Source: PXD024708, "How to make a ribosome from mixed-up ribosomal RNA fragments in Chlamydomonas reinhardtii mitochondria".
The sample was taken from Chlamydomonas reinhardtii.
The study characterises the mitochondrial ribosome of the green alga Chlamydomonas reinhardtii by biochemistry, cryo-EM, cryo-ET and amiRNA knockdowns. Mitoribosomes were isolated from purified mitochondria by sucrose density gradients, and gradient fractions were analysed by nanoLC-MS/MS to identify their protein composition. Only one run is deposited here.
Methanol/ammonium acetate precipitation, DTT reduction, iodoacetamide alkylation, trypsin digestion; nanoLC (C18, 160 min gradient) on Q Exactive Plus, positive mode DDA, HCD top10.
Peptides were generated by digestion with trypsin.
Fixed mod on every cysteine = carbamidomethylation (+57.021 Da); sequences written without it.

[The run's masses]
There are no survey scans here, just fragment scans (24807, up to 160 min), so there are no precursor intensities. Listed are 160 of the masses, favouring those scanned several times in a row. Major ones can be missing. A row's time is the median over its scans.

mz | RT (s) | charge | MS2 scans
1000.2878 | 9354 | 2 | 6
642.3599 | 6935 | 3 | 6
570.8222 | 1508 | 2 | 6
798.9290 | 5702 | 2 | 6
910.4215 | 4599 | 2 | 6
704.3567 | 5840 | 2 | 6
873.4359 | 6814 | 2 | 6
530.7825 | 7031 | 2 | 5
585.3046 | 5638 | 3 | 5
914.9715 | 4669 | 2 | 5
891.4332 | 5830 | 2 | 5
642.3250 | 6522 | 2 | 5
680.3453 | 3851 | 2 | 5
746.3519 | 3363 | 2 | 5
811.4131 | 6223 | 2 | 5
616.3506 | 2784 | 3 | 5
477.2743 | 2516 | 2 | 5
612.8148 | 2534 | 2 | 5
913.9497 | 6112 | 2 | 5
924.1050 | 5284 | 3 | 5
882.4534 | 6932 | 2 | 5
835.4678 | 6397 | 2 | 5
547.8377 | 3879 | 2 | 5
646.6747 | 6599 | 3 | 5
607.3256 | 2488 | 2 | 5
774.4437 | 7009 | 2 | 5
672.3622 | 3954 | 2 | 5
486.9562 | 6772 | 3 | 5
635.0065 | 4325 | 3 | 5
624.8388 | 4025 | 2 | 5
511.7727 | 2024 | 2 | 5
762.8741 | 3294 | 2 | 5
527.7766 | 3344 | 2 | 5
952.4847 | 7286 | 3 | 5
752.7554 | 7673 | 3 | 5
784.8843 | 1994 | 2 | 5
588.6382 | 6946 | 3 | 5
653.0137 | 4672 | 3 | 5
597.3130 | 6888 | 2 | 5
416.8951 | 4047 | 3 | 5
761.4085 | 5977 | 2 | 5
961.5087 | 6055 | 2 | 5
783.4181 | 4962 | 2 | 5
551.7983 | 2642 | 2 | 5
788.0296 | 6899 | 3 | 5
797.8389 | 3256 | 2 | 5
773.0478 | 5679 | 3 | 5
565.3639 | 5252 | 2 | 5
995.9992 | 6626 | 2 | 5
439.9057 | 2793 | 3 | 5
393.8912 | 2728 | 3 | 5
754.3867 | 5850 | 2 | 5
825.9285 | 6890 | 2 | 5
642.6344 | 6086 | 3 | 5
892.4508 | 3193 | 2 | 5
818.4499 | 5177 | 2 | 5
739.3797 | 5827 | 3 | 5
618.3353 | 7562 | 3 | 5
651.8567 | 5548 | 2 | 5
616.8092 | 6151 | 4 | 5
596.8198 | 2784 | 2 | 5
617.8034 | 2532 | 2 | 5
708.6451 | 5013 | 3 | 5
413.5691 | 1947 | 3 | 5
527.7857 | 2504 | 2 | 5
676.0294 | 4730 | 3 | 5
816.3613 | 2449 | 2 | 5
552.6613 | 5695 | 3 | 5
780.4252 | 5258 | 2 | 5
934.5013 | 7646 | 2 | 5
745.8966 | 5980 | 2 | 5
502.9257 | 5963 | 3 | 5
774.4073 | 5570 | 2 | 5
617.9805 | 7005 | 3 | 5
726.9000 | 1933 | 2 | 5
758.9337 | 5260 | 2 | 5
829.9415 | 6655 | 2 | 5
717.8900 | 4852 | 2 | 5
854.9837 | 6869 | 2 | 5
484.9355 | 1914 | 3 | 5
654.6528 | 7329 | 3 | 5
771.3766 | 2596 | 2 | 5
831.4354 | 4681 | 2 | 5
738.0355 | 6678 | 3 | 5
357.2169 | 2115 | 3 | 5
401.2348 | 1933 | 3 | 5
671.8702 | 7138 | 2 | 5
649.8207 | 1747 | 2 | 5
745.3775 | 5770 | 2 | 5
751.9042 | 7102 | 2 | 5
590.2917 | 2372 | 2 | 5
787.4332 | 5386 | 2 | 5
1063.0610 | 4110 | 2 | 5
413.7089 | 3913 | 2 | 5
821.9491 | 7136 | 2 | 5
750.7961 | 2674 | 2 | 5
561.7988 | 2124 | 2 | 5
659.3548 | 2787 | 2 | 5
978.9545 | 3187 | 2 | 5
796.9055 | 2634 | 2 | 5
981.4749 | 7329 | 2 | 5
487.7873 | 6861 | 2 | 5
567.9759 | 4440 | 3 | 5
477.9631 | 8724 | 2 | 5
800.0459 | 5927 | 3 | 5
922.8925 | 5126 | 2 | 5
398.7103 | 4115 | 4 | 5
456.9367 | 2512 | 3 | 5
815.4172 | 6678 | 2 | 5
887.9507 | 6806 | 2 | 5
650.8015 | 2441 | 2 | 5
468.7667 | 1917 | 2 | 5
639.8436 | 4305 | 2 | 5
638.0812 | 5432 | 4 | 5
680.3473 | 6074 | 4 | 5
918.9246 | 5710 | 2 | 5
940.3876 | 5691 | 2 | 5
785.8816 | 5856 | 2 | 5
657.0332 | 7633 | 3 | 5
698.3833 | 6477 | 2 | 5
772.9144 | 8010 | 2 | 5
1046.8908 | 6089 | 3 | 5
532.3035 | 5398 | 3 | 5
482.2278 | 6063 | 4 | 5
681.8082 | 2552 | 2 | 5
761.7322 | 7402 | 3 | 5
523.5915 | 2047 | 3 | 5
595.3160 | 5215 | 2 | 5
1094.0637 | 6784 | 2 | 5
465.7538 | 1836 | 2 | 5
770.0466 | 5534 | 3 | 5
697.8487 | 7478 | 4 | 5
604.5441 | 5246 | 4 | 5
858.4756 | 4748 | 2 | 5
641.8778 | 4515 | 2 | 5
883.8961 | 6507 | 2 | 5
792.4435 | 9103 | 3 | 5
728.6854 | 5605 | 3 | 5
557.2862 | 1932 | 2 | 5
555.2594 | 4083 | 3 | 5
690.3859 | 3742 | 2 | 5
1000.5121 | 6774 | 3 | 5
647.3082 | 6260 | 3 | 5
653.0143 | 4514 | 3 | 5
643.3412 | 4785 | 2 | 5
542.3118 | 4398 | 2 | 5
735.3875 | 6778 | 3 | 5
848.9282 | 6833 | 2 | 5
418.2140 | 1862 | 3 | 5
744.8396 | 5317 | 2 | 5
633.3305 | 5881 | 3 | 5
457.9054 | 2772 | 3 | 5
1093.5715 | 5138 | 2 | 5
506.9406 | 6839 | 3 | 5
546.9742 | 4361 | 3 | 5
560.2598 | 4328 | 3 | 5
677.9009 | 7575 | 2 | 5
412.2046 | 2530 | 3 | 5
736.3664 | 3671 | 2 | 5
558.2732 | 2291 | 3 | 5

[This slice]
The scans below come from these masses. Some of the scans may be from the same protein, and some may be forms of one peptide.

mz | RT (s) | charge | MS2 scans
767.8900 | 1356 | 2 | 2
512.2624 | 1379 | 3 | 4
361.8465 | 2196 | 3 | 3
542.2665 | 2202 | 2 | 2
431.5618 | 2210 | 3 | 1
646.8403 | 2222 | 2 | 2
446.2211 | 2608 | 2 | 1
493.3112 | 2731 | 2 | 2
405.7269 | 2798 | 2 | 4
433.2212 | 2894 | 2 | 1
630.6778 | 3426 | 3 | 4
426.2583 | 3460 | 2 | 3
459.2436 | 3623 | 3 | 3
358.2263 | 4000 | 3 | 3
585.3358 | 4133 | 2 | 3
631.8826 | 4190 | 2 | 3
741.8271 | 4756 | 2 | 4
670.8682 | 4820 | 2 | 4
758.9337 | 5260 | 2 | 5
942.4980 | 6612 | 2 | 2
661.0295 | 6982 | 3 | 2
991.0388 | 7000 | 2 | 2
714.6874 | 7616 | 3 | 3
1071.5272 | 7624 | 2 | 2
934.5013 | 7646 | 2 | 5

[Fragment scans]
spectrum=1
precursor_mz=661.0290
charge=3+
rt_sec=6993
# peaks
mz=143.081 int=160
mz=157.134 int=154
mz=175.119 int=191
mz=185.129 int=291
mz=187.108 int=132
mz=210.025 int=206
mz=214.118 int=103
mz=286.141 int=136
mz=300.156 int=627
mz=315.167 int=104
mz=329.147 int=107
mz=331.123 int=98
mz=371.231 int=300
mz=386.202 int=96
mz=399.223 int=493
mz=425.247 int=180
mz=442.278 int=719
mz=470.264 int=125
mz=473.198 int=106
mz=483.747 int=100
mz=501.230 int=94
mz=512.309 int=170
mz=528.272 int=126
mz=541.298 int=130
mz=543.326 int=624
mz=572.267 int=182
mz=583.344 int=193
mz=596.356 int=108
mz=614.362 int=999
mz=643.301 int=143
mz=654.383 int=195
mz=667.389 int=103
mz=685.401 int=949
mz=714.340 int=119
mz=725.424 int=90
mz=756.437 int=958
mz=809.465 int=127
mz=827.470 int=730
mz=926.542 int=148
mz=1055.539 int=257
Matches:
1) LADVLAAADSGAVAAAATPAVR, probability 0.99
From: Uncharacterized protein (CHLRE_14g615450v5, A0A2K3CXJ4)
Peak labels:
143.08  internal AA
157.13  a2
175.12  y1
185.13  b2
214.12  internal AAA
286.14  internal ADV
300.16  b3
315.17  internal SGAV
329.15  internal AAAD
331.12  internal ADSG
371.23  a4
399.22  b4
425.25  y4-NH3
442.28  y4
512.31  b5
543.33  y5
583.34  b6
596.36  y6-H2O
614.36  y6
654.38  b7
667.39  y7-H2O
685.40  y7
725.42  b8
756.44  y8
809.47  y9-H2O
827.47  y9
926.54  y10
1055.54  b12

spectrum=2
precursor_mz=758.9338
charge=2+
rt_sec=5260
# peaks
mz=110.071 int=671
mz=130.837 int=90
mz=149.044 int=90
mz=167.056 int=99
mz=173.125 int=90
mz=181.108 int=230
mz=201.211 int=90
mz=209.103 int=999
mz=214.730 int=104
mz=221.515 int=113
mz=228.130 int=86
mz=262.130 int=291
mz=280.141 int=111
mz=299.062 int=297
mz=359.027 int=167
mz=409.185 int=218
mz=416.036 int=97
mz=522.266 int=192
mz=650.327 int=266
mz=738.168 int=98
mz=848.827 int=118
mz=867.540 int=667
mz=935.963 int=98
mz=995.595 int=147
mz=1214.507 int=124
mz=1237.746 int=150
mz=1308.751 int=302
Matches:
1) HAAELQPAVAAAVLR, probability 0.90
From: Uncharacterized protein (CHLRE_14g615450v5, A0A2K3CXJ4)
Peak labels:
110.07  immonium H
181.11  a2
209.10  b2
262.13  b3-H2O
280.14  b3
409.19  b4
522.27  b5
650.33  b6
867.54  y9
995.60  y10
1237.75  y12
1308.75  y13

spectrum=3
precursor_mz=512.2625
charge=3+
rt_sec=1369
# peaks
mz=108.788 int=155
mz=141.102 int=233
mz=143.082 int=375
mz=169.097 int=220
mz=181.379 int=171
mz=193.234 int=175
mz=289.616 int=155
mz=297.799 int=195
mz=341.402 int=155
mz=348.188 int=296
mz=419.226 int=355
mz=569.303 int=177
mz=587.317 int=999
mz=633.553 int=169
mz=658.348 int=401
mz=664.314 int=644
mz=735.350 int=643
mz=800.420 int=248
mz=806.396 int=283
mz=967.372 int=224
Matches:
1) AAHAGAGAGAAAAPAAGSGK, probability 0.90
From: Uncharacterized protein (CHLRE_14g614950v5, A0A2K3CXL0)
Peak labels:
141.10  internal AP-CO
143.08  b2
169.10  internal AP
348.19  y4
419.23  y5
569.30  y7-H2O
587.32  y7
658.35  y8
664.31  b9
735.35  b10
800.42  y10
806.40  b11

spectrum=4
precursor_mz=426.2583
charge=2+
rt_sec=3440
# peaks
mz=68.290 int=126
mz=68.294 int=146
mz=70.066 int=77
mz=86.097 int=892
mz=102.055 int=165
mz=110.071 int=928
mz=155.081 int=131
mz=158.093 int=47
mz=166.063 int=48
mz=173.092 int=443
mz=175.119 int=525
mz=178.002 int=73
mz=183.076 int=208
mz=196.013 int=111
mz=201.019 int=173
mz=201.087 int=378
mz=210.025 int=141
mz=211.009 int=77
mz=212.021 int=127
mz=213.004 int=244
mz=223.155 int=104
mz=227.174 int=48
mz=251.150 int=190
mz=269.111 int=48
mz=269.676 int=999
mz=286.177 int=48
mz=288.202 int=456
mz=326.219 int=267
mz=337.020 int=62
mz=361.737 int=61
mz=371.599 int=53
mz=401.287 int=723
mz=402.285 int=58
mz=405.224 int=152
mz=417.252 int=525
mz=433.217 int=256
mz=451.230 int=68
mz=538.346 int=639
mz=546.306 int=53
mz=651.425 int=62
Matches:
1) EALHLLR, probability 0.95
From: Uncharacterized protein (CHLRE_14g615450v5, A0A2K3CXJ4)
Peak labels:
86.10  immonium L/I
102.06  a1
110.07  immonium H
158.09  y1-NH3
173.09  a2
175.12  y1
183.08  b2-H2O
201.09  b2
223.16  internal LH-CO
227.17  internal LL
251.15  internal LH
269.68  y4++
286.18  a3
288.20  y2
326.22  y5++
361.74  y6++
401.29  y3
417.25  prec-H2O++
433.22  b4-H2O
451.23  b4
538.35  y4
546.31  b5-H2O
651.43  y5

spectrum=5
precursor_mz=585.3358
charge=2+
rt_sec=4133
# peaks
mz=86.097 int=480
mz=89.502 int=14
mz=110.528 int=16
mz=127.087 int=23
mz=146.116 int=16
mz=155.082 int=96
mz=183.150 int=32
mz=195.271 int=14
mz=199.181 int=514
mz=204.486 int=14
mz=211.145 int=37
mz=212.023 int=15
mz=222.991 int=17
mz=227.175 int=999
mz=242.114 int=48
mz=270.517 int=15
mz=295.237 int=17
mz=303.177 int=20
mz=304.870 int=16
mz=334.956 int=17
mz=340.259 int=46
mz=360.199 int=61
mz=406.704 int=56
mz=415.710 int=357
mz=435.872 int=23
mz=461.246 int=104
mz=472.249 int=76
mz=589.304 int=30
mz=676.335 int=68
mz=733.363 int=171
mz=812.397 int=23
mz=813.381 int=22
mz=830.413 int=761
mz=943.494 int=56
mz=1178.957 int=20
Matches:
1) LLLPGSQTGAGR, probability 0.99
From: Uncharacterized protein (CHLRE_14g614950v5, A0A2K3CXL0)
Peak labels:
86.10  immonium L/I
127.09  internal PG-CO
155.08  internal PG
183.15  internal LP-CO
199.18  a2
211.15  internal LP
227.18  b2
242.11  internal PGS
303.18  y3
340.26  b3
360.20  y4
406.70  y9-H2O++
415.71  y9++
461.25  y5
472.25  y10++
589.30  y6
676.34  y7
733.36  y8
812.40  y9-H2O
813.38  y9-NH3
830.41  y9
943.49  y10

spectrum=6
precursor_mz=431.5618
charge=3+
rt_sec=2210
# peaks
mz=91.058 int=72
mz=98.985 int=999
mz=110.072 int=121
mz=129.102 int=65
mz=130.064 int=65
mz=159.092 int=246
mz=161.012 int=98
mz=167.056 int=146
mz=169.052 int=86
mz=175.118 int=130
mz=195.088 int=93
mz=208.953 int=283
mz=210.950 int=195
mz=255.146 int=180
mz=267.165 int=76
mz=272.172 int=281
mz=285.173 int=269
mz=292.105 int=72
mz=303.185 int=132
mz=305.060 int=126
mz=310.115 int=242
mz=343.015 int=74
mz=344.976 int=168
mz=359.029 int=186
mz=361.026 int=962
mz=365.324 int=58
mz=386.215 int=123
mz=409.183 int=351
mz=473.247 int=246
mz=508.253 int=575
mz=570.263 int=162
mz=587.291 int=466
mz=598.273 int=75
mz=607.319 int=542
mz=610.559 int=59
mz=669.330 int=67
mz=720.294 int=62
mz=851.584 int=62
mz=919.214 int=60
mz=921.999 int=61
Matches:
1) DGHVVVVNSNPR, probability 0.99
From: Uncharacterized protein (CHLRE_14g614950v5, A0A2K3CXL0)
Peak labels:
110.07  immonium H
175.12  y1
195.09  internal GH
255.15  y2-NH3
272.17  y2
292.11  b3-H2O
310.12  b3
386.22  y3
409.18  b4
473.25  y4
508.25  b5
570.26  y5-NH3
587.29  y5
607.32  b6
669.33  y6-NH3

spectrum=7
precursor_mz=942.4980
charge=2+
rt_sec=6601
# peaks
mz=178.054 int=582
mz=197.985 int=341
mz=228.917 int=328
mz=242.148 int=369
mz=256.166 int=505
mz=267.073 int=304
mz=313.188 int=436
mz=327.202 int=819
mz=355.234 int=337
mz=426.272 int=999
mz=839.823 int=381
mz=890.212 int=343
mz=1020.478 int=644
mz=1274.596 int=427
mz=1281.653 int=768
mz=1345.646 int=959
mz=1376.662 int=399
Matches:
1) LAAVALPEVPAM[+15.9949]DAGSLSR, probability 0.90
From: Uncharacterized protein (CHLRE_14g615450v5, A0A2K3CXJ4)
Peak labels:
242.15  internal AAV
256.17  b3
313.19  internal AAVA
355.23  b4
426.27  b5
1020.48  y10
1345.65  y13

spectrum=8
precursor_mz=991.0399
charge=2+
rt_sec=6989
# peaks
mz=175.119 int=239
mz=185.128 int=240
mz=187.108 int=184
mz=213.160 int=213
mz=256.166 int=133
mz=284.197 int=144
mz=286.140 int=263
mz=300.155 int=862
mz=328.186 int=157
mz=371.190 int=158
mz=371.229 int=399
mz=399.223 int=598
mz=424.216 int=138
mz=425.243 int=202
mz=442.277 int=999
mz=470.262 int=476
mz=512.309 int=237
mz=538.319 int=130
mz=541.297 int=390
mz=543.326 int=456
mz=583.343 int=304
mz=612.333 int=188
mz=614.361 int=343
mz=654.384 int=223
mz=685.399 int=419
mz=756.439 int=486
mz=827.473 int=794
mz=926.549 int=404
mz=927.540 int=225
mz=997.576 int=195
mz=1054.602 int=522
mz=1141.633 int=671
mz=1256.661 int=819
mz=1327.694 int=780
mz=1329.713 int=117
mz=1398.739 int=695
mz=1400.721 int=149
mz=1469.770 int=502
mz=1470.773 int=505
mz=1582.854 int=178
The same neutral mass as scan 1, at another charge and at about the same time. Shared peaks include scan 1's y1, y4, y5, y6, y7, y8, y9 and y10.
Matches:
1) LADVLAAADSGAVAAAATPAVR, probability 0.99
From: Uncharacterized protein (CHLRE_14g615450v5, A0A2K3CXJ4)
Peak labels:
175.12  y1
185.13  b2
213.16  internal VL
256.17  internal LAA
284.20  internal VLA
286.14  internal ADV
300.16  b3
328.19  internal DVL
371.23  a4
399.22  b4
442.28  y4
512.31  b5
543.33  y5
583.34  b6
614.36  y6
654.38  b7
685.40  y7
756.44  y8
827.47  y9
926.55  y10
997.58  y11
1054.60  y12
1141.63  y13
1256.66  y14
1327.69  y15
1398.74  y16
1469.77  y17
1470.77  y17 isotope
1582.85  y18

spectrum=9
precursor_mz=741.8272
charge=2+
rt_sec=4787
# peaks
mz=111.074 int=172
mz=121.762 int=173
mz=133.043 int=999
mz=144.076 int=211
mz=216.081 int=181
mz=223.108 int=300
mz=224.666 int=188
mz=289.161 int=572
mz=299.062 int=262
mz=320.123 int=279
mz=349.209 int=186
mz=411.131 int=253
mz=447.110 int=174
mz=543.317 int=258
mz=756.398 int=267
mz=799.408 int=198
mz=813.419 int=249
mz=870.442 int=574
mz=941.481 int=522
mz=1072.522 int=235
Matches:
1) SYCMAGGPAALDGGR, probability 0.90
From: Uncharacterized protein (CHLRE_14g615450v5, A0A2K3CXJ4)
Peak labels:
133.04  immonium C(cam)
223.11  a2
289.16  y3
411.13  b3
756.40  y8
813.42  y9
870.44  y10
941.48  y11
1072.52  y12

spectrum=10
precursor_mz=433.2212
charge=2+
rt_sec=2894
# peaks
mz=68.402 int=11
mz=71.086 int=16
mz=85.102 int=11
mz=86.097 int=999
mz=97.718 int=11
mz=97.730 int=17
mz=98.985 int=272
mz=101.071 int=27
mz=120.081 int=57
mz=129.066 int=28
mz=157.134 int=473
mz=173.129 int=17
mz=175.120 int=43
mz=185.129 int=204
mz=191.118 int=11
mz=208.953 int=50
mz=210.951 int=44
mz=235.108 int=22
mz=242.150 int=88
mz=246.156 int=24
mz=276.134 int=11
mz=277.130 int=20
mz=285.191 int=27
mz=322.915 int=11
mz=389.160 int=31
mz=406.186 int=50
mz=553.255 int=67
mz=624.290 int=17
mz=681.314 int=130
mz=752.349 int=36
Matches:
1) LAGAFCAR, probability 0.99
From: Uncharacterized protein (CHLRE_14g615450v5, A0A2K3CXJ4)
Peak labels:
86.10  immonium L/I
101.07  internal AG-CO
120.08  immonium F
129.07  internal AG
157.13  a2
175.12  y1
185.13  b2
242.15  b3
246.16  y2
276.13  internal GAF
277.13  y4++
389.16  y3-NH3
406.19  y3
553.26  y4
624.29  y5
681.31  y6
752.35  y7

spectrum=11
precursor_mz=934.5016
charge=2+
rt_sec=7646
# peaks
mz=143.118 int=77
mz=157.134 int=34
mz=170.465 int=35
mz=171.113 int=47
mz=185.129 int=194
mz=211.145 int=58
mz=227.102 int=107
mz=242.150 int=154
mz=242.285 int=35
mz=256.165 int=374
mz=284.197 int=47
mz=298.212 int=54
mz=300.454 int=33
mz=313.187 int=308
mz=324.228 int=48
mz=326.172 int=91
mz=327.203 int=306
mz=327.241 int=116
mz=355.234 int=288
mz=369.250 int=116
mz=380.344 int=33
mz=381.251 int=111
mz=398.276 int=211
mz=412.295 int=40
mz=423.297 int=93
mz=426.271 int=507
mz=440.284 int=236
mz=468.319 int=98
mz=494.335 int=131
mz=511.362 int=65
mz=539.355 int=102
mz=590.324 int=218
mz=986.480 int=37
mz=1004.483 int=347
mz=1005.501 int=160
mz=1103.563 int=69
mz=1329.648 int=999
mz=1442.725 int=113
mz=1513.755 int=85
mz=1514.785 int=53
Against scan 7, the neutral mass is about 15.99 Da lighter. The peaks in common include scan 7's b3, b4 and b5. Shifted by that mass: that scan's y10 to 1004.48, y13 to 1329.65.
Matches:
1) LAAVALPEVPAMDAGSLSR, probability 0.90
From: Uncharacterized protein (CHLRE_14g615450v5, A0A2K3CXJ4)
Peak labels:
143.12  internal AV-CO
157.13  a2
171.11  internal AV
185.13  b2
211.15  internal LP
227.10  internal PE
242.15  internal AAV
256.17  b3
284.20  internal VAL
313.19  internal AAVA
326.17  internal PEV
327.24  a4
355.23  b4
381.25  internal VALP
398.28  a5
426.27  b5
511.36  a6
539.36  b6
590.32  y6
986.48  y10-H2O
1004.48  y10
1329.65  y13
1442.73  y14
1513.76  y15

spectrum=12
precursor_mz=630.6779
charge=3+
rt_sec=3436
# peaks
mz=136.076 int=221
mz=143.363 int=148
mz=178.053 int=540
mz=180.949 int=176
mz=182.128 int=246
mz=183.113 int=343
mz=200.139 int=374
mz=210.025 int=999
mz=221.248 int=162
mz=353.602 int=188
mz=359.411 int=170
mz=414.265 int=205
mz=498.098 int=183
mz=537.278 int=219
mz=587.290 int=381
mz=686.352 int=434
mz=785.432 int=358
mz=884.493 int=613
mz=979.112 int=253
Matches:
1) QVLEKDGHVVVVNSNPR, probability 0.90
From: Uncharacterized protein (CHLRE_14g614950v5, A0A2K3CXL0)
Peak labels:
200.14  a2
587.29  y5
686.35  y6
785.43  y7
884.49  y8

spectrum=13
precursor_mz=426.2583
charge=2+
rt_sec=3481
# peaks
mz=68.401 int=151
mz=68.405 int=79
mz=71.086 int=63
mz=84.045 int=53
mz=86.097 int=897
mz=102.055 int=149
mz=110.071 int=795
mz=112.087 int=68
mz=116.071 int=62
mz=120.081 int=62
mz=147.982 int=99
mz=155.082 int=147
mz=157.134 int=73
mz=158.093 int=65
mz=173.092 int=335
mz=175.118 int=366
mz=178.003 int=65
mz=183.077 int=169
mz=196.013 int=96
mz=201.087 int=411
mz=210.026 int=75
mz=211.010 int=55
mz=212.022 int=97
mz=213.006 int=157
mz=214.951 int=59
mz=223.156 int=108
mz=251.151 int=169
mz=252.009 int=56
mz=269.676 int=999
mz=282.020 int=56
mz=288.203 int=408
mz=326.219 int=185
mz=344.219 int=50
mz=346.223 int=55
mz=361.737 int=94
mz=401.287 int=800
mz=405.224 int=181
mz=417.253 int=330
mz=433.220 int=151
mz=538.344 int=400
Same precursor as scan 4. Shared peaks include scan 4's b2, y1, y2, y3, y4, y4++, y5++ and y6++.
Matches:
1) EALHLLR, probability 0.95
From: Uncharacterized protein (CHLRE_14g615450v5, A0A2K3CXJ4)
Peak labels:
84.05  immonium E-H2O
86.10  immonium L/I
102.06  a1
110.07  immonium H
112.09  immonium R-NH3
158.09  y1-NH3
173.09  a2
175.12  y1
183.08  b2-H2O
201.09  b2
223.16  internal LH-CO
251.15  internal LH
269.68  y4++
288.20  y2
326.22  y5++
361.74  y6++
401.29  y3
417.25  prec-H2O++
433.22  b4-H2O
538.34  y4

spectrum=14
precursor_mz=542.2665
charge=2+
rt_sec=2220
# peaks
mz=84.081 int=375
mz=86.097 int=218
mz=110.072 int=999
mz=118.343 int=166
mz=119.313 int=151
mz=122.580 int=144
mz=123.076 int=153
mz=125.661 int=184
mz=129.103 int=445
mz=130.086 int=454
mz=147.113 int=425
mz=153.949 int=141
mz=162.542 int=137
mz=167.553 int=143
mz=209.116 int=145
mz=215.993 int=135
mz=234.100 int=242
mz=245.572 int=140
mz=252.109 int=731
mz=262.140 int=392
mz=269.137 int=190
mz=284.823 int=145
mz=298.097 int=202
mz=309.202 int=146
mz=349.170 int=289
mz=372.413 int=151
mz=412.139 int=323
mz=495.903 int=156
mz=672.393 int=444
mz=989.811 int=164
Matches:
1) GGHCPLLSDK, probability 0.99
From: Uncharacterized protein (CHLRE_14g614950v5, A0A2K3CXL0)
Peak labels:
84.08  immonium K-NH3
86.10  immonium L/I
110.07  immonium H
129.10  y1-H2O
130.09  y1-NH3
147.11  y1
234.10  b3-H2O
252.11  b3
262.14  y2
298.10  internal HC
349.17  y3
412.14  b4
672.39  y6

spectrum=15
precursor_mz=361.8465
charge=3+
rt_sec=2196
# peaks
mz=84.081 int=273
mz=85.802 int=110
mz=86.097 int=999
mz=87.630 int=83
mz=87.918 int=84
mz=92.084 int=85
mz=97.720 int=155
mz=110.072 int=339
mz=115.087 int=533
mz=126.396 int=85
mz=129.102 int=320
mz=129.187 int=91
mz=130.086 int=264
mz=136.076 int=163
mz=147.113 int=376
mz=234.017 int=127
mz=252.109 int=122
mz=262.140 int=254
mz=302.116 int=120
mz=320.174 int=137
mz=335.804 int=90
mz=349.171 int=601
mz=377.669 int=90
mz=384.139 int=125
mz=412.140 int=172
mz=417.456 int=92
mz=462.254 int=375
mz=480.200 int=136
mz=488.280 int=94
Same neutral mass as scan 14, in a different charge state and at about the same time. The peaks in common include that scan's b3, b4, y1, y2 and y3.
Matches:
1) GGHCPLLSDK, probability 0.99
From: Uncharacterized protein (CHLRE_14g614950v5, A0A2K3CXL0)
Peak labels:
84.08  immonium K-NH3
86.10  immonium L/I
110.07  immonium H
129.10  y1-H2O
130.09  y1-NH3
147.11  y1
252.11  b3
262.14  y2
349.17  y3
412.14  b4
462.25  y4

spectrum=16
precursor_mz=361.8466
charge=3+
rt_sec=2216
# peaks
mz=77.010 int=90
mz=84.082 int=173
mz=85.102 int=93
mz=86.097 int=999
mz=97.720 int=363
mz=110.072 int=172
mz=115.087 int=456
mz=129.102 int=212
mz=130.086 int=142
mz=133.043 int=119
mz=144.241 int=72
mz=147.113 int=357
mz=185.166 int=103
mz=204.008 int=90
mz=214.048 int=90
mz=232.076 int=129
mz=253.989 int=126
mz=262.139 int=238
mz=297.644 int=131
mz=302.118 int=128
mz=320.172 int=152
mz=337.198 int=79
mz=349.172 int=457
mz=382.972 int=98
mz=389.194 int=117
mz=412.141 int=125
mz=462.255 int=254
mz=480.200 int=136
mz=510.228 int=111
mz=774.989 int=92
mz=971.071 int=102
Same precursor as scan 15 and at about the same time. The peaks in common include that scan's b4, y1, y2, y3 and y4.
Matches:
1) GGHCPLLSDK, probability 0.99
From: Uncharacterized protein (CHLRE_14g614950v5, A0A2K3CXL0)
Peak labels:
84.08  immonium K-NH3
86.10  immonium L/I
110.07  immonium H
129.10  y1-H2O
130.09  y1-NH3
133.04  immonium C(cam)
147.11  y1
262.14  y2
349.17  y3
412.14  b4
462.26  y4

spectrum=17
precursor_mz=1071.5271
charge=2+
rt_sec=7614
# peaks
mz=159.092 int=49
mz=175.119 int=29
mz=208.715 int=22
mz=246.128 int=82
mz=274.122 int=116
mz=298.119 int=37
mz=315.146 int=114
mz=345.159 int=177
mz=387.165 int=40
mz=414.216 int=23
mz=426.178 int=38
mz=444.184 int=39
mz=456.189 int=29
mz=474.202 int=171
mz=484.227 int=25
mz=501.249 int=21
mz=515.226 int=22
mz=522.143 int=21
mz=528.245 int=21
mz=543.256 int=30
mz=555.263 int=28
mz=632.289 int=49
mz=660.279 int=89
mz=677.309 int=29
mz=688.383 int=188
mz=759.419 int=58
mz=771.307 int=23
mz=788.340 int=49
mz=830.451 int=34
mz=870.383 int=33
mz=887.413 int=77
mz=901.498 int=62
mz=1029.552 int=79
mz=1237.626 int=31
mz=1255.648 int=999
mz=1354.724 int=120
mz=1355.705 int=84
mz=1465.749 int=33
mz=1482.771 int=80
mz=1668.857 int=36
Matches:
1) CLAEWQVPEGAAAAPATLMR, probability 0.99
From: Uncharacterized protein (CHLRE_14g615450v5, A0A2K3CXJ4)
Peak labels:
159.09  immonium W
175.12  y1
246.13  a2
274.12  b2
315.15  internal WQ
345.16  b3
387.17  internal AEW
414.22  internal WQV
426.18  internal EWQ-H2O
444.18  internal EWQ
456.19  b4-H2O
474.20  b4
515.23  internal AEWQ
543.26  internal EWQV
632.29  a5
660.28  b5
688.38  y6
759.42  y7
771.31  b6-NH3
788.34  b6
830.45  y8
870.38  b7-NH3
887.41  b7
901.50  y9
1029.55  y11
1237.63  y13-H2O
1255.65  y13
1354.72  y14
1465.75  y15-NH3
1482.77  y15
1668.86  y16

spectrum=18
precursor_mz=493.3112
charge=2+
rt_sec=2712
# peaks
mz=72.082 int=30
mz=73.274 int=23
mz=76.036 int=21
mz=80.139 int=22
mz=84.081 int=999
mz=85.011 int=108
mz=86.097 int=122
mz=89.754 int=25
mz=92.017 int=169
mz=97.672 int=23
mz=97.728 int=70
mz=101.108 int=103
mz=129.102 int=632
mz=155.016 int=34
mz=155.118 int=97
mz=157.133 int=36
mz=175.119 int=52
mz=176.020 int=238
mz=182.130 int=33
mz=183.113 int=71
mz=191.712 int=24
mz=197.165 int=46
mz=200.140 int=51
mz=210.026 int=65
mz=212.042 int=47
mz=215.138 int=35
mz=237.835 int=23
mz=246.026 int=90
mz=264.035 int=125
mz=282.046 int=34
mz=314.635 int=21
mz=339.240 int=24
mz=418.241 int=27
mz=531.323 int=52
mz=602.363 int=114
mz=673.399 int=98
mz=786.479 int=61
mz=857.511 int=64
Matches:
1) KALAALTAAR, probability 0.99
From: Uncharacterized protein (CHLRE_14g614950v5, A0A2K3CXL0)
Peak labels:
84.08  immonium K-NH3
86.10  immonium L/I
101.11  a1
175.12  y1
182.13  b2-H2O
183.11  b2-NH3
200.14  b2
418.24  y4
531.32  y5
602.36  y6
673.40  y7
786.48  y8
857.51  y9

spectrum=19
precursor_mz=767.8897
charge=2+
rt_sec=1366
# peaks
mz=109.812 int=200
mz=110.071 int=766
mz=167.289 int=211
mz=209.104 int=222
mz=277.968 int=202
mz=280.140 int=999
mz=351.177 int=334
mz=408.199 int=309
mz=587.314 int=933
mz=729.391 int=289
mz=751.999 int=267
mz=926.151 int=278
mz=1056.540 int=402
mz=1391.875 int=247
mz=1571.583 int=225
Matches:
1) AAHAGAGAGAAAAPAAGSGK, probability 0.90
From: Uncharacterized protein (CHLRE_14g614950v5, A0A2K3CXL0)
Peak labels:
110.07  immonium H
209.10  internal AH
280.14  b3
351.18  b4
408.20  b5
587.31  y7
729.39  y9
1056.54  y14

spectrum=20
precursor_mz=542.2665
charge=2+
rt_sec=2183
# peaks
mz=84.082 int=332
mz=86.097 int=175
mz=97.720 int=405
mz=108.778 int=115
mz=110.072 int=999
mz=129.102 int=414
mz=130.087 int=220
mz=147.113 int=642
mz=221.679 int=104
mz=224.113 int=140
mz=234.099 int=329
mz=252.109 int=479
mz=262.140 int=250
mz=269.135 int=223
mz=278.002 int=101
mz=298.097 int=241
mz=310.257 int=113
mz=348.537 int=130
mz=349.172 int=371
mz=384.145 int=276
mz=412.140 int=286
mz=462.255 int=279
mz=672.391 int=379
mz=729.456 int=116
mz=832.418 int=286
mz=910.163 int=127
The same precursor as scan 14. The peaks in common include that scan's b3, b4, y1, y2, y3 and y6.
Matches:
1) GGHCPLLSDK, probability 0.99
From: Uncharacterized protein (CHLRE_14g614950v5, A0A2K3CXL0)
Peak labels:
84.08  immonium K-NH3
86.10  immonium L/I
110.07  immonium H
129.10  y1-H2O
130.09  y1-NH3
147.11  y1
224.11  a3
234.10  b3-H2O
252.11  b3
262.14  y2
298.10  internal HC
349.17  y3
384.15  a4
412.14  b4
462.26  y4
672.39  y6
832.42  y7

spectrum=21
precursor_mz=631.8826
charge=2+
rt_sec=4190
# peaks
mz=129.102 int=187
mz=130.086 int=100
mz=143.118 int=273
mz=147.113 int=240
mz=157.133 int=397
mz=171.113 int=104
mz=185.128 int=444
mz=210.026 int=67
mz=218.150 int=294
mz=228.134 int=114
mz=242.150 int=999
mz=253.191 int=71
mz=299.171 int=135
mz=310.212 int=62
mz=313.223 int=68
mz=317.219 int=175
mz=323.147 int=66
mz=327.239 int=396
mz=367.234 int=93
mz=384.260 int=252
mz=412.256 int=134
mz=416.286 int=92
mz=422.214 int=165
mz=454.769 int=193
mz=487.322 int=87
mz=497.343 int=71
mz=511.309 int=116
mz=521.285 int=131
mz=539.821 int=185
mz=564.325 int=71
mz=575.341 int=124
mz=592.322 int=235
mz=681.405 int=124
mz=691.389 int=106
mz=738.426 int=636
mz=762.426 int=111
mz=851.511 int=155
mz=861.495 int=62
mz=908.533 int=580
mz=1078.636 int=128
Matches:
1) LAGLGLGGHAVVAK, probability 0.99
From: Uncharacterized protein (CHLRE_14g615450v5, A0A2K3CXJ4)
Peak labels:
129.10  y1-H2O
130.09  y1-NH3
143.12  internal GL-CO
147.11  y1
157.13  a2
171.11  internal GL
185.13  b2
218.15  y2
228.13  internal GLG
242.15  b3
299.17  internal AGLG
317.22  y3
323.15  internal GGHA
384.26  a5
412.26  b5
416.29  y4
454.77  y10++
487.32  y5
511.31  y11++
539.82  y12++
575.34  y13++
681.41  y7
738.43  y8
851.51  y9
908.53  y10
1078.64  y12

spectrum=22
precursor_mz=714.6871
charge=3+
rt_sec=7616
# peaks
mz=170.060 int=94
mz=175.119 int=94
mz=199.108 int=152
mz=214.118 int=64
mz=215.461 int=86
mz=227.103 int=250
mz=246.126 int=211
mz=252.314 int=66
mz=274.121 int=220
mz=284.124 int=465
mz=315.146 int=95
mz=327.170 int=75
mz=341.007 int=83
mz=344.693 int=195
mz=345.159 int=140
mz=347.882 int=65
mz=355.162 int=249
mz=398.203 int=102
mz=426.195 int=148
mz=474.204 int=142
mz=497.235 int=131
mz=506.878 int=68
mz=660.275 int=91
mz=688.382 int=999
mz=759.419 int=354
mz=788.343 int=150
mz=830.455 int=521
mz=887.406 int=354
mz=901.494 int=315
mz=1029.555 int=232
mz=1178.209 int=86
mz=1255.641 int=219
Same neutral mass as scan 17, in a different charge state and at about the same time. Shared peaks include scan 17's b7, y1, y6, y7, y8, y9, y11 and y13.
Matches:
1) CLAEWQVPEGAAAAPATLMR, probability 0.99
From: Uncharacterized protein (CHLRE_14g615450v5, A0A2K3CXJ4)
Peak labels:
175.12  y1
199.11  internal PE-CO
214.12  internal AAA
227.10  internal PE
246.13  a2
274.12  b2
284.12  internal PEG
315.15  internal WQ
344.69  y6++
345.16  b3
355.16  internal PEGA
426.20  internal PEGAA
474.20  b4
497.24  internal PEGAAA
660.28  b5
688.38  y6
759.42  y7
788.34  b6
830.46  y8
887.41  b7
901.49  y9
1029.56  y11
1255.64  y13

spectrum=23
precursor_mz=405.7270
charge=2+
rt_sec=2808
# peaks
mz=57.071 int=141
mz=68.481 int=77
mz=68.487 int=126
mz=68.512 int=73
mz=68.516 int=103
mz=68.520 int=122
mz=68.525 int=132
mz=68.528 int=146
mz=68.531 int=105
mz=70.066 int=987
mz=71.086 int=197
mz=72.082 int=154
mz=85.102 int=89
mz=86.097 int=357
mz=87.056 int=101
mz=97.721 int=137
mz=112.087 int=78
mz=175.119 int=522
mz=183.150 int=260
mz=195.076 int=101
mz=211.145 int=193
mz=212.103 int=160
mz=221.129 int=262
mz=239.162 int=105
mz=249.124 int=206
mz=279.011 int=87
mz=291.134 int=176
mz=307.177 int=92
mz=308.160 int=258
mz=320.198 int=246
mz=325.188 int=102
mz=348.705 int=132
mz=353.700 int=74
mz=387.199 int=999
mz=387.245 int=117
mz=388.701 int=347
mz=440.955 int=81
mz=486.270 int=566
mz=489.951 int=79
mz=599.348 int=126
Matches:
1) NPLVPDR, probability 0.85
From: Uncharacterized protein (CHLRE_14g614950v5, A0A2K3CXL0)
Peak labels:
70.07  immonium P
72.08  immonium V
86.10  immonium L/I
87.06  a1
112.09  immonium R-NH3
175.12  y1
183.15  internal PL-CO
195.08  b2-NH3
211.15  internal PL
212.10  b2
307.18  b3-H2O
308.16  b3-NH3
325.19  b3
348.71  y6++
387.20  y3
486.27  y4
599.35  y5

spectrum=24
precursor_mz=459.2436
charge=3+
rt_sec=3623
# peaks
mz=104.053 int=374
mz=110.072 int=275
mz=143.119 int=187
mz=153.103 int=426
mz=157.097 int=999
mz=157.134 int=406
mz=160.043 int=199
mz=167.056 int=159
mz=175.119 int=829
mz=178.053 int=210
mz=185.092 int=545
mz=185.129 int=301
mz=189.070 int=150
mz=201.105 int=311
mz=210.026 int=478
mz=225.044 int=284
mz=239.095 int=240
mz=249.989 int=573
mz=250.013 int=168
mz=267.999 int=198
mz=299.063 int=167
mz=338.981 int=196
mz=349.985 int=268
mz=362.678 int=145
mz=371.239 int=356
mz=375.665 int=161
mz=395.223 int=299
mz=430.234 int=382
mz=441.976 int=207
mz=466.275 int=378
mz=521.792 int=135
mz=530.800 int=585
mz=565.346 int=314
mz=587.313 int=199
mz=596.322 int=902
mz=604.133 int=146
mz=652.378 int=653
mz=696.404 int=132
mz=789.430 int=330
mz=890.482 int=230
Matches:
1) SPMGLTHSVYKR, probability 0.99
From: Uncharacterized protein (CHLRE_14g614950v5, A0A2K3CXL0)
Peak labels:
104.05  immonium M
110.07  immonium H
157.10  a2
175.12  y1
185.09  b2
189.07  internal MG
362.68  b7++
395.22  y6++
430.23  y11+++
466.28  y3
521.79  y9-H2O++
530.80  y9++
565.35  y4
587.31  y10-H2O++
596.32  y10++
652.38  y5
789.43  y6
890.48  y7

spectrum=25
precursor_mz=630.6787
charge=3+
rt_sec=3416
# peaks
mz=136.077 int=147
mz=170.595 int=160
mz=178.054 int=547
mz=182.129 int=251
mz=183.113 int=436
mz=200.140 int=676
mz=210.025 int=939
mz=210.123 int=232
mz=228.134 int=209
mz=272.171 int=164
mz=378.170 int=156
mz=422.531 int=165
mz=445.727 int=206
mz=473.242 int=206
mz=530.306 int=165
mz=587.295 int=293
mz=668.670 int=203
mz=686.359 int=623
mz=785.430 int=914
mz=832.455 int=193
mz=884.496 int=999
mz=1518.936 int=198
Same precursor as scan 12 and at about the same time. Recurring here: scan 12's y5, y6, y7 and y8.
Matches:
1) QVLEKDGHVVVVNSNPR, probability 0.90
From: Uncharacterized protein (CHLRE_14g614950v5, A0A2K3CXL0)
Peak labels:
200.14  a2
210.12  b2-H2O
228.13  b2
272.17  y2
445.73  b8-NH3++
473.24  y4
587.30  y5
686.36  y6
785.43  y7
884.50  y8

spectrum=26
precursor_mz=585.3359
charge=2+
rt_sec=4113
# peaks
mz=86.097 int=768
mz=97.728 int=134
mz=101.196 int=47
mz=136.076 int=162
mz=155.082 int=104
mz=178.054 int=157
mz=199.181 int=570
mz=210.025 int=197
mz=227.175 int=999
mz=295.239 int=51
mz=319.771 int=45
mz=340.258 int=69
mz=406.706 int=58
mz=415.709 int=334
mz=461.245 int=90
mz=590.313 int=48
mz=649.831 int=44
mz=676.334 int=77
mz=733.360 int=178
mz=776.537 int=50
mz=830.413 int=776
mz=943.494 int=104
The same precursor as scan 5 and at about the same time. Recurring here: scan 5's b2, b3, y5, y7, y8, y9, y9++ and y10.
Matches:
1) LLLPGSQTGAGR, probability 0.90
From: Uncharacterized protein (CHLRE_14g614950v5, A0A2K3CXL0)
Peak labels:
86.10  immonium L/I
155.08  internal PG
199.18  a2
227.18  b2
340.26  b3
406.71  y9-H2O++
415.71  y9++
461.25  y5
676.33  y7
733.36  y8
830.41  y9
943.49  y10

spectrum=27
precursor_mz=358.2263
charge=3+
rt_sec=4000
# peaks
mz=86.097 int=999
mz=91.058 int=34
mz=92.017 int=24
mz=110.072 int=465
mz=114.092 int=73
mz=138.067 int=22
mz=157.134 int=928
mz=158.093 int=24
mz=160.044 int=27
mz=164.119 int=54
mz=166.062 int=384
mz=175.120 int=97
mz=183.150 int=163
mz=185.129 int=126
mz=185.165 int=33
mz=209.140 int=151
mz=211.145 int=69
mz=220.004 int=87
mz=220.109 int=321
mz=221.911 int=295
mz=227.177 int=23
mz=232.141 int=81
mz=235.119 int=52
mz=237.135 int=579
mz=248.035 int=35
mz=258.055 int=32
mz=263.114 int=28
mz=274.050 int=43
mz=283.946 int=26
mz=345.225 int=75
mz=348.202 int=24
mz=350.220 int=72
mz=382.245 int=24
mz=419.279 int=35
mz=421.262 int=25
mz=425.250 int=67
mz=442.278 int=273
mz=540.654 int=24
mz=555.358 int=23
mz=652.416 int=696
Matches:
1) AIVHPLPLGR, probability 0.99
From: Uncharacterized protein (CHLRE_14g614950v5, A0A2K3CXL0)
Peak labels:
86.10  immonium L/I
110.07  immonium H
157.13  a2
158.09  y1-NH3
175.12  y1
183.15  internal PL-CO
185.13  b2
209.14  internal VH-CO
211.15  internal PL
232.14  y2
235.12  internal HP
237.14  internal VH
345.23  y3
348.20  internal HPL
350.22  internal IVH
425.25  y4-NH3
442.28  y4
555.36  y5
652.42  y6

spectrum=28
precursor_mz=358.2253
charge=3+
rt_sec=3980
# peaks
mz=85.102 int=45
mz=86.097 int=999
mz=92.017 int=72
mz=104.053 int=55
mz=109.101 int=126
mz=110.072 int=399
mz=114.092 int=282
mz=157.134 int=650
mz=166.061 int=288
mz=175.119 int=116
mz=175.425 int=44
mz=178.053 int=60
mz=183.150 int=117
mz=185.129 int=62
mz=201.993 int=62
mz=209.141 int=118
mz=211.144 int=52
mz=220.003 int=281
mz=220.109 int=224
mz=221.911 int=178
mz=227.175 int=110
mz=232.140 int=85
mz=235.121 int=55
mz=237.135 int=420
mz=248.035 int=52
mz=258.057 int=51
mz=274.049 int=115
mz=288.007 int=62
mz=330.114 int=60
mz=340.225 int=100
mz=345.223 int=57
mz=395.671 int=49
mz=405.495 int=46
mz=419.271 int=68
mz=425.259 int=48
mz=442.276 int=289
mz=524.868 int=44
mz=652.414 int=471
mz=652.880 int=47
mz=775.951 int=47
The same precursor as scan 27 and at about the same time. Recurring here: that scan's b2, y1, y2, y3, y4 and y6.
Matches:
1) AIVHPLPLGR, probability 0.99
From: Uncharacterized protein (CHLRE_14g614950v5, A0A2K3CXL0)
Peak labels:
86.10  immonium L/I
110.07  immonium H
157.13  a2
175.12  y1
183.15  internal PL-CO
185.13  b2
209.14  internal VH-CO
211.14  internal PL
232.14  y2
235.12  internal HP
237.14  internal VH
345.22  y3
442.28  y4
652.41  y6

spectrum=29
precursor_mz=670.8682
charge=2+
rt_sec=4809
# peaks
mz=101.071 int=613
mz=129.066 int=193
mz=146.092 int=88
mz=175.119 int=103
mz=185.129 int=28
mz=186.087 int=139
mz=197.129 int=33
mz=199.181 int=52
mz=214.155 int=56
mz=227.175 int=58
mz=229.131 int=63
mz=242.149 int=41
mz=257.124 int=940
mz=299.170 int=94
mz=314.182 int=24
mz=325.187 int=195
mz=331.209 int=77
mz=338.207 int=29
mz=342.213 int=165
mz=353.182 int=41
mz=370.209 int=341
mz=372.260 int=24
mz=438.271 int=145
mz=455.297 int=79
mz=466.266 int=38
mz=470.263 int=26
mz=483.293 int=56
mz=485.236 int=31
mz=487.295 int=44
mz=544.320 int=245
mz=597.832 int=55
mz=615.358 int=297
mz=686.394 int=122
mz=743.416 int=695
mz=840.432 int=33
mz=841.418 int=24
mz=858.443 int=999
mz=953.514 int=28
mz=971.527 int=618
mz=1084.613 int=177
Matches:
1) AGQLLDGAAGGVGVR, probability 0.99
From: Uncharacterized protein (CHLRE_14g615450v5, A0A2K3CXJ4)
Peak labels:
101.07  a2
129.07  b2
175.12  y1
186.09  internal GQ
199.18  internal LL-CO
214.16  internal QL-CO
227.18  internal LL
229.13  a3
242.15  internal QL
257.12  b3
299.17  internal GQL
314.18  y3-NH3
331.21  y3
342.21  a4
353.18  b4-NH3
370.21  b4
455.30  a5
466.27  b5-NH3
470.26  internal QLLD
483.29  b5
487.30  y5
544.32  y6
597.83  y13-H2O++
615.36  y7
686.39  y8
743.42  y9
840.43  y10-H2O
841.42  y10-NH3
858.44  y10
953.51  y11-H2O
971.53  y11
1084.61  y12

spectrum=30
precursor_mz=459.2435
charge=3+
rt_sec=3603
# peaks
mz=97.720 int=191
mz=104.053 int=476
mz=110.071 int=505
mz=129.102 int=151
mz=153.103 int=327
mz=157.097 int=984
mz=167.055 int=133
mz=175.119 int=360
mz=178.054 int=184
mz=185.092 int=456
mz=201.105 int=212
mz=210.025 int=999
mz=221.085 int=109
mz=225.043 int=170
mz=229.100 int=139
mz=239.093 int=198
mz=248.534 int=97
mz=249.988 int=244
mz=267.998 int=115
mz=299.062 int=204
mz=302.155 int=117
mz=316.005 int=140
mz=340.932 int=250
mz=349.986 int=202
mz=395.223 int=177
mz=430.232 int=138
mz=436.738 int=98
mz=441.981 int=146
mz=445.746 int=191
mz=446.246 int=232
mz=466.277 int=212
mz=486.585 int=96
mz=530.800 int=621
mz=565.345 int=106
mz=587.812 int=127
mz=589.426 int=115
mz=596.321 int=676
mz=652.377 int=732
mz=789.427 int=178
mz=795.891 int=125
The same precursor as scan 24 and at about the same time. The peaks in common include that scan's y3, y4, y5, y6, y6++, y9++, y10++ and y11+++.
Matches:
1) SPMGLTHSVYKR, probability 0.99
From: Uncharacterized protein (CHLRE_14g614950v5, A0A2K3CXL0)
Peak labels:
104.05  immonium M
110.07  immonium H
157.10  a2
175.12  y1
185.09  b2
201.11  internal PM-CO
229.10  internal PM
302.16  internal MGL
395.22  y6++
430.23  y11+++
436.74  y7-H2O++
445.75  y7++
466.28  y3
530.80  y9++
565.35  y4
587.81  y10-NH3++
596.32  y10++
652.38  y5
789.43  y6

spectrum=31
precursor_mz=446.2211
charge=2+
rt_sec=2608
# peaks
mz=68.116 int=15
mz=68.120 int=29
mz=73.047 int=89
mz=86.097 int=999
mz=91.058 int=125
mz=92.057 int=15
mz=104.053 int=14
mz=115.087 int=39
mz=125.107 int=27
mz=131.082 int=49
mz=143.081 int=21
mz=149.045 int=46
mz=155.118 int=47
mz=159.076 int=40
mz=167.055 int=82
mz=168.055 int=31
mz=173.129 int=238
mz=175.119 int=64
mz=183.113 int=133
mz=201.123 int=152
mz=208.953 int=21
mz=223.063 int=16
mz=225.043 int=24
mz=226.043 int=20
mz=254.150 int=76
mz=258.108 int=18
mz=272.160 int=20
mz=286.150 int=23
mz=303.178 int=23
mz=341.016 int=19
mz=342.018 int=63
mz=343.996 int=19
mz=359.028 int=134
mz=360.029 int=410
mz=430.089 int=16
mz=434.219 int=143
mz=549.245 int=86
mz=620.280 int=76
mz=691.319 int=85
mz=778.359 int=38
Matches:
1) LSAADMQR, probability 0.99
From: Uncharacterized protein (CHLRE_14g614950v5, A0A2K3CXL0)
Peak labels:
86.10  immonium L/I
104.05  immonium M
115.09  internal AA-CO
131.08  internal SA-CO
143.08  internal AA
159.08  internal SA
173.13  a2
175.12  y1
183.11  b2-H2O
201.12  b2
254.15  b3-H2O
258.11  internal AAD
272.16  b3
286.15  y2-NH3
303.18  y2
434.22  y3
549.25  y4
620.28  y5
691.32  y6
778.36  y7

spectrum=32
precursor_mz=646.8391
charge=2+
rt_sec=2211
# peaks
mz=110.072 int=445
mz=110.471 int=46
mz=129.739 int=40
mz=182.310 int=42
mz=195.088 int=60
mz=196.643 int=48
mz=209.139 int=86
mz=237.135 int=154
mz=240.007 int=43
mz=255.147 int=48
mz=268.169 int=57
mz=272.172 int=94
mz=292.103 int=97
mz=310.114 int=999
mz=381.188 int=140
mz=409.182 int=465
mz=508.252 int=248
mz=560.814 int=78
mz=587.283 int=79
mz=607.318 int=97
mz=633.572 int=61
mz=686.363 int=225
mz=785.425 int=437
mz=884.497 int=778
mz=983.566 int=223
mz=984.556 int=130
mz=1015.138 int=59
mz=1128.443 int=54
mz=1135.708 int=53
Same neutral mass as scan 6, at another charge and at about the same time. Recurring here: scan 6's b3, b4, b5, b6, y2 and y5.
Matches:
1) DGHVVVVNSNPR, probability 0.99
From: Uncharacterized protein (CHLRE_14g614950v5, A0A2K3CXL0)
Peak labels:
110.07  immonium H
195.09  internal GH
209.14  internal HV-CO
237.14  internal HV
255.15  y2-NH3
272.17  y2
292.10  b3-H2O
310.11  b3
381.19  a4
409.18  b4
508.25  b5
560.81  y10++
587.28  y5
607.32  b6
686.36  y6
785.43  y7
884.50  y8
983.57  y9

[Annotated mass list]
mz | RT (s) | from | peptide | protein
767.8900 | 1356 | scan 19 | AAHAGAGAGAAAAPAAGSGK | Uncharacterized protein (A0A2K3CXL0)
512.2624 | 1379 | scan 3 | AAHAGAGAGAAAAPAAGSGK | Uncharacterized protein (A0A2K3CXL0)
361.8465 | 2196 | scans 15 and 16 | GGHCPLLSDK | Uncharacterized protein (A0A2K3CXL0)
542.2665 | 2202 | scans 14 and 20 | GGHCPLLSDK | Uncharacterized protein (A0A2K3CXL0)
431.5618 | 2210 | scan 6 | DGHVVVVNSNPR | Uncharacterized protein (A0A2K3CXL0)
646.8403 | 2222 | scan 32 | DGHVVVVNSNPR | Uncharacterized protein (A0A2K3CXL0)
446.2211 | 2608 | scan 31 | LSAADMQR | Uncharacterized protein (A0A2K3CXL0)
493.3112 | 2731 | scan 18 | KALAALTAAR | Uncharacterized protein (A0A2K3CXL0)
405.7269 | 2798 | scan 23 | NPLVPDR | Uncharacterized protein (A0A2K3CXL0)
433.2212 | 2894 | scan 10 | LAGAFCAR | Uncharacterized protein (A0A2K3CXJ4)
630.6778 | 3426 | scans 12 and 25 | QVLEKDGHVVVVNSNPR | Uncharacterized protein (A0A2K3CXL0)
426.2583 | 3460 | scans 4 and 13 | EALHLLR | Uncharacterized protein (A0A2K3CXJ4)
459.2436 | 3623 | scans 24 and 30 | SPMGLTHSVYKR | Uncharacterized protein (A0A2K3CXL0)
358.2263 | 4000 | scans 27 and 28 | AIVHPLPLGR | Uncharacterized protein (A0A2K3CXL0)
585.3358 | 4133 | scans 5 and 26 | LLLPGSQTGAGR | Uncharacterized protein (A0A2K3CXL0)
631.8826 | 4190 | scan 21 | LAGLGLGGHAVVAK | Uncharacterized protein (A0A2K3CXJ4)
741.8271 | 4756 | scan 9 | SYCMAGGPAALDGGR | Uncharacterized protein (A0A2K3CXJ4)
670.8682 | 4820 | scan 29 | AGQLLDGAAGGVGVR | Uncharacterized protein (A0A2K3CXJ4)
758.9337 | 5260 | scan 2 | HAAELQPAVAAAVLR | Uncharacterized protein (A0A2K3CXJ4)
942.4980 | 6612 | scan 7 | LAAVALPEVPAM[+15.9949]DAGSLSR | Uncharacterized protein (A0A2K3CXJ4)
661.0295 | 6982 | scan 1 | LADVLAAADSGAVAAAATPAVR | Uncharacterized protein (A0A2K3CXJ4)
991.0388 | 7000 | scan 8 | LADVLAAADSGAVAAAATPAVR | Uncharacterized protein (A0A2K3CXJ4)
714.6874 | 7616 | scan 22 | CLAEWQVPEGAAAAPATLMR | Uncharacterized protein (A0A2K3CXJ4)
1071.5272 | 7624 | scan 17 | CLAEWQVPEGAAAAPATLMR | Uncharacterized protein (A0A2K3CXJ4)
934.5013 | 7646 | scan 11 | LAAVALPEVPAMDAGSLSR | Uncharacterized protein (A0A2K3CXJ4)

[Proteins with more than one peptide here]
- Scans 1, 2, 4, 7, 8, 9, 10, 11, 13, 17, 21, 22 and 29: 9 peptides of Uncharacterized protein (CHLRE_14g615450v5, A0A2K3CXJ4). These scans cover residues 472-501, 669-695, 735-798 and 805-818 of its 820 residues.
- Scans 3, 5, 6, 12, 14, 15, 16, 18, 19, 20, 23, 24, 25, 26, 27, 28, 30, 31 and 32: 10 peptides of Uncharacterized protein (CHLRE_14g614950v5, A0A2K3CXL0). These scans cover residues 139-148, 199-215, 251-260, 277-283, 297-304, 311-322, 333-342, 348-359 and 497-516 of its 530 residues.